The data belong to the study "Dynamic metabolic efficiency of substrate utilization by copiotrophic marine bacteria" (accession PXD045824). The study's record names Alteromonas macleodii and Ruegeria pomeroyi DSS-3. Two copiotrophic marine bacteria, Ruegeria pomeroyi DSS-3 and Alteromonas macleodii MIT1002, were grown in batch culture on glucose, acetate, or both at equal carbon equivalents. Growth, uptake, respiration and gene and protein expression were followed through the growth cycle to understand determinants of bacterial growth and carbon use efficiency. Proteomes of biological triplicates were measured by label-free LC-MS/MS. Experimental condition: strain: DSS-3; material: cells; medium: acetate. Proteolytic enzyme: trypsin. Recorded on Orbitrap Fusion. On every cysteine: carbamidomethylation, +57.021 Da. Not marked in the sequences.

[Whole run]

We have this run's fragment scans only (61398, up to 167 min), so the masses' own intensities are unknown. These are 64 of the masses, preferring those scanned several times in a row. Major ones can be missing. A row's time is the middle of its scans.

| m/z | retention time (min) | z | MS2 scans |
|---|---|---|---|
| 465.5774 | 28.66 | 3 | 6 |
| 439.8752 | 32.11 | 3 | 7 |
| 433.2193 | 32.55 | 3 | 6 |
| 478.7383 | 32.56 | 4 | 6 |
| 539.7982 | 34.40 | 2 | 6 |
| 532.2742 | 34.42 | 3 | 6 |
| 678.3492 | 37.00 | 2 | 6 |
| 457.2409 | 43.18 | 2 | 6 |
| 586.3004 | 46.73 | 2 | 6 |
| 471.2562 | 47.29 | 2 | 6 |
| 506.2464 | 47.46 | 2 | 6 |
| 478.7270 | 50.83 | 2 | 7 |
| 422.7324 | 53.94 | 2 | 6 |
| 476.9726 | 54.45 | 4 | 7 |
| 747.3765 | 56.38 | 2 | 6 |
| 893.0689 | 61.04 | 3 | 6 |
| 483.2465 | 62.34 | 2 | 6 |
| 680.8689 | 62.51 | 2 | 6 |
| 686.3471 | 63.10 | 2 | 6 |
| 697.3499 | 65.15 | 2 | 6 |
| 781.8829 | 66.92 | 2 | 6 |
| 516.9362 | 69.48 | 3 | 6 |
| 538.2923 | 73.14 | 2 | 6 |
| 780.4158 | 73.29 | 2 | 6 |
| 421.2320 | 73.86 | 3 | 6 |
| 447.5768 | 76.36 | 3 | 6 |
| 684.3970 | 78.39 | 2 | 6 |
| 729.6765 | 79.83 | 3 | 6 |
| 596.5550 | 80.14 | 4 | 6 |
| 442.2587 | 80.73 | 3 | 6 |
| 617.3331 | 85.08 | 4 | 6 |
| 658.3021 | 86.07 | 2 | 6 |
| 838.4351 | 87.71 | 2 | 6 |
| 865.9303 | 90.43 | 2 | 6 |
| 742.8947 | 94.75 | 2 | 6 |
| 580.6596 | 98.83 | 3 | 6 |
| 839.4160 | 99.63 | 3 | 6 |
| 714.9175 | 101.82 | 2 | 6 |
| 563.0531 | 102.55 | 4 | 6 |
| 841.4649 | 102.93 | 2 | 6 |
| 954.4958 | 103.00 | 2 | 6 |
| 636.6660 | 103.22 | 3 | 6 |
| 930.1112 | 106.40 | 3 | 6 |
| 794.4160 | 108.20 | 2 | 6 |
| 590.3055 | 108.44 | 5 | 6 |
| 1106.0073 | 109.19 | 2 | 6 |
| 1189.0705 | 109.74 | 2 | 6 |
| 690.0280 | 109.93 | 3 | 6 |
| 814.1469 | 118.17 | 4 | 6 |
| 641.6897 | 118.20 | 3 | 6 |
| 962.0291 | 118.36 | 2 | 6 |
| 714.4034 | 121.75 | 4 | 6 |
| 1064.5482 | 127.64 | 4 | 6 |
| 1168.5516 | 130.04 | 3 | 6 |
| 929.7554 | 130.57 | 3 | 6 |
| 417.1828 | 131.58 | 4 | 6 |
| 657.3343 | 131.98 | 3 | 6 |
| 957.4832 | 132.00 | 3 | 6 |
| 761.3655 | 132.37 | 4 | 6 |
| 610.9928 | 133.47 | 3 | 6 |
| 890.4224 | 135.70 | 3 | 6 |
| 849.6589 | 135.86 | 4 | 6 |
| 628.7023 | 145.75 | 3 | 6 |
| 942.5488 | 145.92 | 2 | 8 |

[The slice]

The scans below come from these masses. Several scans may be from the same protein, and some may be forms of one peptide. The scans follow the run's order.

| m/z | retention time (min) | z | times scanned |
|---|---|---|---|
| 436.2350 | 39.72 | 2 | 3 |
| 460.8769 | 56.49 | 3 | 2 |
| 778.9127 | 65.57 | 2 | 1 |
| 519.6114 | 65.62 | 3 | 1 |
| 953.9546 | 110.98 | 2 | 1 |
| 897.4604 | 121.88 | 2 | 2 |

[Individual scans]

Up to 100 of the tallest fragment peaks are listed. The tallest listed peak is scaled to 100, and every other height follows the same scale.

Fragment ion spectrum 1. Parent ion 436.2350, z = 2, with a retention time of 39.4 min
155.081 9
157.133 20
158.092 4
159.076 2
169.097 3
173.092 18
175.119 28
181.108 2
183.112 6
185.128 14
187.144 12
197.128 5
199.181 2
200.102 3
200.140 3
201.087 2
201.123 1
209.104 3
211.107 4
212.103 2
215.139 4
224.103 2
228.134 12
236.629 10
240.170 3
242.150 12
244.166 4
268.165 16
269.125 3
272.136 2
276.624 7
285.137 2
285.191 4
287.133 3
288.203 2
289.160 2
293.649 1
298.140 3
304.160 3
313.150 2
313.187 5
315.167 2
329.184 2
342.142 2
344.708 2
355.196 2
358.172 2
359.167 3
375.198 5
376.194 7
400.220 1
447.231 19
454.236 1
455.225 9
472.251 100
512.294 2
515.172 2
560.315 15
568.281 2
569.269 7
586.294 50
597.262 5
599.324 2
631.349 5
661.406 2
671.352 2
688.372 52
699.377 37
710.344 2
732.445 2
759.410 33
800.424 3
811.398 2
Peptide matches:
1. ATLNPAER, 0.99
Source protein: Glycerophosphoryl diester phosphodiesterase family protein (SPO0301, Q5LX79)
Peak identities: 155.08 is b2-H2O | 158.09 is y1-NH3 | 169.10 is internal-PA | 173.09 is b2 | 175.12 is y1 | 187.14 is internal-TL-CO | 197.13 is internal-TL-H2O | 200.14 is internal-LN-CO | 201.09 is internal-AE | 212.10 is internal-NP | 215.14 is internal-TL | 228.13 is internal-LN | 236.63 is y4^2 | 268.17 is b3-H2O | 285.14 is y5-NH3^2 | 287.13 is y2-NH3 | 293.65 is y5^2 | 298.14 is internal-PAE | 304.16 is y2 | 329.18 is internal-TLN | 358.17 is y3-NH3 | 375.20 is y3 | 400.22 is b4 | 454.24 is y4-H2O | 455.23 is y4-NH3 | 472.25 is y4 | 568.28 is y5-H2O | 569.27 is y5-NH3 | 586.29 is y5 | 699.38 is y6 | 800.42 is y7
Further peaks fit a co-eluting peptide: IAGALASNR (2+), giving 185.13 is b2 | 242.15 is b3 | 289.16 is y2 | 313.19 is b4 | 376.19 is y3 | 447.23 is y4 | 560.32 is y5 | 631.35 is y6 | 688.37 is y7 | 759.41 is y8

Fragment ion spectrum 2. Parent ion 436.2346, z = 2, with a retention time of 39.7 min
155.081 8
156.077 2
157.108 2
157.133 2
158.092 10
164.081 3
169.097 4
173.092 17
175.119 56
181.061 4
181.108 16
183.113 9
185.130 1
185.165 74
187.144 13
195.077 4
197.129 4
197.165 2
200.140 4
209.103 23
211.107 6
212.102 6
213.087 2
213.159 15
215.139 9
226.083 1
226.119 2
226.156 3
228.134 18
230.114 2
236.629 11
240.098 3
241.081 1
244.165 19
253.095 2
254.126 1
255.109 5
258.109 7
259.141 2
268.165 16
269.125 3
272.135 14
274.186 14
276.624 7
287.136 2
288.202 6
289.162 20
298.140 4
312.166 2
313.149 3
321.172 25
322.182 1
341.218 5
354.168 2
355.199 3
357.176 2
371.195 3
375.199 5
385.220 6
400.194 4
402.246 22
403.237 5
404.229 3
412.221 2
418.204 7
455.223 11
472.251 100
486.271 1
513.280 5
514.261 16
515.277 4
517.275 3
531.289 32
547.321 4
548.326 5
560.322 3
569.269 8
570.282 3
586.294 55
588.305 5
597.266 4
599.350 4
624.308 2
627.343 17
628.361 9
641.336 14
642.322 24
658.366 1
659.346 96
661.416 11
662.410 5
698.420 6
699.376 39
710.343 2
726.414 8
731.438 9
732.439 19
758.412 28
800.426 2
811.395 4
Same precursor as scan 1 and at about the same time. Recurring here: that scan's b2, y1, y3, y4, y4^2, y5, y6 and y7.
Peptide matches:
1. ATLNPAER, 0.99
Source protein: Glycerophosphoryl diester phosphodiesterase family protein (SPO0301, Q5LX79)
Peak identities: 155.08 is b2-H2O | 157.11 is y1-H2O | 158.09 is y1-NH3 | 173.09 is b2 | 175.12 is y1 | 236.63 is y4^2 | 268.17 is b3-H2O | 287.14 is y2-NH3 | 298.14 is internal-PAE | 375.20 is y3 | 455.22 is y4-NH3 | 472.25 is y4 | 569.27 is y5-NH3 | 586.29 is y5 | 699.38 is y6 | 800.43 is y7
Further peaks fit a co-eluting peptide: IVQEINR (2+), giving 213.16 is b2 | 289.16 is y2 | 341.22 is b3 | 402.25 is y3 | 531.29 is y4 | 659.35 is y5 | 758.41 is y6

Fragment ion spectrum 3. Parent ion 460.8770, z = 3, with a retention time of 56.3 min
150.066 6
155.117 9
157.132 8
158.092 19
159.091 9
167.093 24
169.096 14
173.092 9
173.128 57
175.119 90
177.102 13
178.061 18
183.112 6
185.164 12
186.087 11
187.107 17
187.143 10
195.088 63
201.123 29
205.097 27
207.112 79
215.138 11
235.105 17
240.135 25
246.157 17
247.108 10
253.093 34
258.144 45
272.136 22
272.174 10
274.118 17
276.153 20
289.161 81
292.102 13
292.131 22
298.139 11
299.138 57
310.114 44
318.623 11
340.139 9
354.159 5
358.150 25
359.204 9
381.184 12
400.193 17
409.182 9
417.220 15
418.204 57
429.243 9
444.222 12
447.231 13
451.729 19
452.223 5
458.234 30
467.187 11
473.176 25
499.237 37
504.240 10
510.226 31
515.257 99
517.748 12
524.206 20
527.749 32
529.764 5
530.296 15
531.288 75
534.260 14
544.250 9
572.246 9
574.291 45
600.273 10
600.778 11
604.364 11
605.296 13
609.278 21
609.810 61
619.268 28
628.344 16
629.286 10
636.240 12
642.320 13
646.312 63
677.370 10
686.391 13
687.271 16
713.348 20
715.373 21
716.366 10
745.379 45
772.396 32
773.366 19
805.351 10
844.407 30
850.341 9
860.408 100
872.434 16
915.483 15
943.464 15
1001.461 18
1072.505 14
Peptide matches:
1. YYGHDVDLENR, 0.99
Source protein: Glycerophosphoryl diester phosphodiesterase family protein (SPO0301, Q5LX79)
Peak identities: 158.09 is y1-NH3 | 175.12 is y1 | 272.14 is y2-NH3 | 289.16 is y2 | 299.14 is a2 | 310.11 is internal-GHD | 318.62 is b5^2 | 358.15 is internal-YGH | 400.19 is y3-H2O | 409.18 is internal-GHDV | 418.20 is y3 | 467.19 is internal-HDVD | 473.18 is internal-YGHD | 499.24 is y8^2 | 527.75 is y9^2 | 531.29 is y4 | 600.27 is y10-H2O^2 | 600.78 is y10-H2O^2 13C | 609.28 is y10^2 | 629.29 is y5-NH3 | 636.24 is b5 | 646.31 is y5 | 745.38 is y6 | 850.34 is b7 | 860.41 is y7

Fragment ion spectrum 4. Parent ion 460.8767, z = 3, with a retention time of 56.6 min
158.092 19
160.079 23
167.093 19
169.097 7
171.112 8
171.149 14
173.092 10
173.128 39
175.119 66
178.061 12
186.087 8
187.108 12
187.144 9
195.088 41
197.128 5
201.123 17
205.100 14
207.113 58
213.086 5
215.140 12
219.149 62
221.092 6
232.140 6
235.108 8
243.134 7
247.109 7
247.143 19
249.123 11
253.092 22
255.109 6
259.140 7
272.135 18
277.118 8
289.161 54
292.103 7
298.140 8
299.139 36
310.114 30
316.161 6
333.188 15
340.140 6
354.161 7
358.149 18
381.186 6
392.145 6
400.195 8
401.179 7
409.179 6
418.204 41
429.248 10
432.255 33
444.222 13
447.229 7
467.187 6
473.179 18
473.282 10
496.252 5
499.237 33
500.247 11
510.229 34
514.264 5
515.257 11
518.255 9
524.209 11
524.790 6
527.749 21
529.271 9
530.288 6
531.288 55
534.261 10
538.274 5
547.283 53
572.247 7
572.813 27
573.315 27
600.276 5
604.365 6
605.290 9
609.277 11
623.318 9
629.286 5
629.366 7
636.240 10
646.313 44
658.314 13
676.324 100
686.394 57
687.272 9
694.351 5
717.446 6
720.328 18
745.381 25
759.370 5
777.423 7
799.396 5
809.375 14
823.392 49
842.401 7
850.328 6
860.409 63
The same precursor as scan 3 and at about the same time. Recurring here: that scan's y3, y4, y5, y6, y7, y8^2, y9^2 and y10^2.
Peptide matches:
1. YYGHDVDLENR, 0.99
Source protein: Glycerophosphoryl diester phosphodiesterase family protein (SPO0301, Q5LX79)
Peak identities: 158.09 is y1-NH3 | 175.12 is y1 | 272.14 is y2-NH3 | 289.16 is y2 | 299.14 is a2 | 310.11 is internal-GHD | 358.15 is internal-YGH | 400.20 is y3-H2O | 401.18 is y3-NH3 | 409.18 is internal-GHDV | 418.20 is y3 | 467.19 is internal-HDVD | 473.18 is internal-YGHD | 499.24 is y8^2 | 514.26 is y4-NH3 | 527.75 is y9^2 | 531.29 is y4 | 600.28 is y10-H2O^2 | 609.28 is y10^2 | 629.29 is y5-NH3 | 636.24 is b5 | 646.31 is y5 | 745.38 is y6 | 842.40 is y7-H2O | 850.33 is b7 | 860.41 is y7
Further peaks fit a co-eluting peptide: VFEDVTGR (2+), giving 232.14 is y2 | 247.14 is b2 | 333.19 is y3 | 432.26 is y4 | 547.28 is y5 | 676.32 is y6 | 823.39 is y7

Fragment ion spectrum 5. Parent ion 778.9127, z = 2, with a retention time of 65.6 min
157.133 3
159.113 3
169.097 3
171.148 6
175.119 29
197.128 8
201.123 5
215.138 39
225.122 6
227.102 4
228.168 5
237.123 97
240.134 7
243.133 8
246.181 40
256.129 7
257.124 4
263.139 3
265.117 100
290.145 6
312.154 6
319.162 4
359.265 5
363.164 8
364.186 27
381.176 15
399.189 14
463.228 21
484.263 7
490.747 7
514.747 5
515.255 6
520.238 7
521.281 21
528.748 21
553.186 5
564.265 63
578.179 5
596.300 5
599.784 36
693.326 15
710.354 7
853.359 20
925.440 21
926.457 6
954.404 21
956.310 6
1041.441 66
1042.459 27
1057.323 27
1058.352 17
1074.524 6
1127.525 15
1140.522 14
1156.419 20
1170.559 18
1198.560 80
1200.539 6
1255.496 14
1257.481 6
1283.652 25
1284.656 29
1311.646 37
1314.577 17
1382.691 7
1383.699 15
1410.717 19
Peptide matches:
1. GAAGARPENTMAAIVK, 0.99
Source protein: Glycerophosphoryl diester phosphodiesterase family protein (SPO0301, Q5LX79)
Peak identities: 228.17 is y2-H2O | 246.18 is y2 | 257.12 is b4 | 359.27 is y3 | 463.23 is b10^2 | 484.26 is b6 | 520.24 is b11-NH3^2 | 528.75 is b11^2 | 564.27 is b12^2 | 599.78 is b13^2 | 693.33 is b8-NH3 | 710.35 is b8 | 925.44 is b10 | 1127.53 is b12 | 1198.56 is b13 | 1283.65 is a14 | 1284.66 is a14 13C | 1311.65 is b14 | 1410.72 is b15
Further peaks fit a co-eluting peptide: EISSVSTCGDFQAR (2+), giving 175.12 is y1 | 243.13 is b2 | 521.28 is y4 | 853.36 is y7 | 954.40 is y8 | 1041.44 is y9 | 1314.58 is y12

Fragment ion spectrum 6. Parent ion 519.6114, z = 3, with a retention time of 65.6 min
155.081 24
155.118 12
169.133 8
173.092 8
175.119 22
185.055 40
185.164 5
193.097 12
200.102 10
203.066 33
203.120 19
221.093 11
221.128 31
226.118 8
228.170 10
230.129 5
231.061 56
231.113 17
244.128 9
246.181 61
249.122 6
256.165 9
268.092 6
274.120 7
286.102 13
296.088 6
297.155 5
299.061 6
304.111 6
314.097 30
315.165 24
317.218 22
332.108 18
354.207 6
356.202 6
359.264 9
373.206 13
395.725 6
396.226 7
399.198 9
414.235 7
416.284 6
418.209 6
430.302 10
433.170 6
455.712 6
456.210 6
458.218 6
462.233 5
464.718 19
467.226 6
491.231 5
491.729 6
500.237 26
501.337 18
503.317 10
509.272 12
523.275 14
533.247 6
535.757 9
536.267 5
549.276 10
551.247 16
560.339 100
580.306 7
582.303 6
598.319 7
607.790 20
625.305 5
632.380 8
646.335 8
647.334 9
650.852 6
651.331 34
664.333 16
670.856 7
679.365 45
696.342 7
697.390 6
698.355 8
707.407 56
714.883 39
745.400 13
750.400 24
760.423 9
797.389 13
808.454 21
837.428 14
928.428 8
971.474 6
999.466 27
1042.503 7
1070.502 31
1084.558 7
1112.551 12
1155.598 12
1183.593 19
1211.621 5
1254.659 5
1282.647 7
Peptide matches:
1. GAAGARPENTMAAIVK, 0.99
Source protein: Glycerophosphoryl diester phosphodiesterase family protein (SPO0301, Q5LX79)
Peak identities: 200.10 is b3 | 228.17 is y2-H2O | 246.18 is y2 | 359.26 is y3 | 430.30 is y4 | 501.34 is y5 | 632.38 is y6 | 650.85 is y12^2 | 670.86 is y13-NH3^2 | 679.37 is y13^2 | 714.88 is y14^2 | 750.40 is y15^2

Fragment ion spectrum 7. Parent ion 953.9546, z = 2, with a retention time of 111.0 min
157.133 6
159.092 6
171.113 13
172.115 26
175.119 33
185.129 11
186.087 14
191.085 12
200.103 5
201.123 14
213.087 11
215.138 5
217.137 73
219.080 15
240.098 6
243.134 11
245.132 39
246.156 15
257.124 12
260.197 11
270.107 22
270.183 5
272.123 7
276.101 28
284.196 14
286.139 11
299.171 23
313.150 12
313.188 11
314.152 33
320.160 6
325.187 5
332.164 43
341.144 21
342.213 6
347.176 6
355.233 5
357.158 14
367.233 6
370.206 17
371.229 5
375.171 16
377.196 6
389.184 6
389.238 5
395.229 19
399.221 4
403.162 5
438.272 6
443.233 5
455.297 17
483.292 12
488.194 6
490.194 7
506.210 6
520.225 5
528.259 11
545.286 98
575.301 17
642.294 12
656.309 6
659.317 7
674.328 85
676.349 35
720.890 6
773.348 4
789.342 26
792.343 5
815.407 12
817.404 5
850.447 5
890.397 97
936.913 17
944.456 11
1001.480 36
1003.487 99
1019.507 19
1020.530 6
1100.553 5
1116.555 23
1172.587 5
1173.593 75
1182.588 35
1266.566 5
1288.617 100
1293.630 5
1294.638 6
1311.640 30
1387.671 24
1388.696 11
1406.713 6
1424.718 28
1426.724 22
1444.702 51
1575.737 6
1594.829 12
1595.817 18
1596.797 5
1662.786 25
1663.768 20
Peptide matches:
1. MISMGVDGLITDEPAMAR, 0.99
Source protein: Glycerophosphoryl diester phosphodiesterase family protein (SPO0301, Q5LX79)
Peak identities: 171.11 is internal-GL | 175.12 is y1 | 191.09 is internal-SM-CO | 201.12 is internal-IS | 215.14 is internal-IT | 217.14 is a2 | 219.08 is internal-SM | 245.13 is b2 | 246.16 is y2 | 272.12 is internal-GVD | 276.10 is internal-SMG | 284.20 is internal-GLI | 286.14 is internal-DGL | 314.15 is b3-H2O | 332.16 is b3 | 375.17 is internal-SMGV | 377.20 is y3 | 389.18 is internal-ISMG | 399.22 is internal-DGLI | 403.16 is internal-MGVD | 520.23 is b5 | 528.26 is y5-NH3 | 545.29 is y5 | 674.33 is y6 | 890.40 is y8 | 1003.49 is y9 | 1100.55 is b11-H2O | 1173.59 is y11 | 1288.62 is y12 | 1444.70 is y14 | 1575.74 is y15 | 1662.79 is y16
Further peaks fit a co-eluting peptide: LAQGLLEYETLTGEEIK (2+), giving 185.13 is b2 | 260.20 is y2 | 313.19 is b3 | 370.21 is b4 | 389.24 is y3 | 483.29 is b5 | 575.30 is y5 | 676.35 is y6 | 1182.59 is y10 | 1424.72 is y12 | 1594.83 is y14

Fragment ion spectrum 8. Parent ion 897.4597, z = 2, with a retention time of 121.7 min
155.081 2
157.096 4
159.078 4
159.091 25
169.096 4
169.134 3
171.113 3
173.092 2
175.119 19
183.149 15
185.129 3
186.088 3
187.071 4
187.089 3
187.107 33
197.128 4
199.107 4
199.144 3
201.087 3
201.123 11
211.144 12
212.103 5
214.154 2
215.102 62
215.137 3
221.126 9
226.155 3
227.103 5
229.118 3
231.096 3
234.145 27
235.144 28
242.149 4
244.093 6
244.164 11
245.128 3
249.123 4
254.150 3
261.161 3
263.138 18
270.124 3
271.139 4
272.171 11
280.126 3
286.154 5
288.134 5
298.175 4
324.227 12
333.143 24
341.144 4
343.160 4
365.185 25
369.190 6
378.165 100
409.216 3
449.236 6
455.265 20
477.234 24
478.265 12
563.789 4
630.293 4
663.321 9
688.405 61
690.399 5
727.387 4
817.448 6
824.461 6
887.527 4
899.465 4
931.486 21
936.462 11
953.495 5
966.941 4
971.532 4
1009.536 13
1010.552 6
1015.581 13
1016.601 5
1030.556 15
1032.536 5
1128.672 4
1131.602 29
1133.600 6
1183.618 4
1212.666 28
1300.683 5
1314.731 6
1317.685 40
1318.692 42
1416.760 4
Peptide matches:
1. DVYVWTVNEPLLMSK, 0.99
Source protein: Glycerophosphoryl diester phosphodiesterase family protein (SPO0301, Q5LX79)
Peak identities: 159.09 is imm W | 183.15 is internal-PL-CO | 187.11 is a2 | 199.11 is internal-EP-CO | 201.12 is internal-TV | 211.14 is internal-PL | 215.10 is b2 | 227.10 is internal-EP | 234.15 is y2 | 235.14 is internal-VY-CO | 244.09 is internal-NE | 263.14 is internal-VY | 270.12 is internal-WT-H2O | 286.15 is internal-VW | 288.13 is internal-WT | 324.23 is internal-PLL | 341.14 is internal-NEP | 343.16 is internal-VNE | 365.19 is y3 | 378.17 is b3 | 449.24 is a4 | 455.27 is internal-PLLM | 477.23 is b4 | 478.27 is y4 | 688.41 is y6 | 817.45 is y7 | 931.49 is y8 | 1030.56 is y9 | 1131.60 is y10 | 1317.69 is y11 | 1318.69 is y11 13C | 1416.76 is y12

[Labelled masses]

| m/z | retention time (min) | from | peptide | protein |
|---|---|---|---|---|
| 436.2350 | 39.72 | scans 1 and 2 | ATLNPAER | Glycerophosphoryl diester phosphodiesterase family protein (Q5LX79) |
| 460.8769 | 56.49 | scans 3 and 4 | YYGHDVDLENR | Glycerophosphoryl diester phosphodiesterase family protein (Q5LX79) |
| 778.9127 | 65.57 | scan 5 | GAAGARPENTMAAIVK | Glycerophosphoryl diester phosphodiesterase family protein (Q5LX79) |
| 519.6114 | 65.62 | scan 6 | GAAGARPENTMAAIVK | Glycerophosphoryl diester phosphodiesterase family protein (Q5LX79) |
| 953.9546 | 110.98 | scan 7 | MISMGVDGLITDEPAMAR | Glycerophosphoryl diester phosphodiesterase family protein (Q5LX79) |
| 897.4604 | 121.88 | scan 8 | DVYVWTVNEPLLMSK | Glycerophosphoryl diester phosphodiesterase family protein (Q5LX79) |

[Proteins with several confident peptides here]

- Scans 1, 2, 3, 4, 5, 6, 7 and 8: 5 peptides of Glycerophosphoryl diester phosphodiesterase family protein (SPO0301, Q5LX79). These scans cover residues 357-372, 459-469, 545-577 and 584-591 of its 614 residues.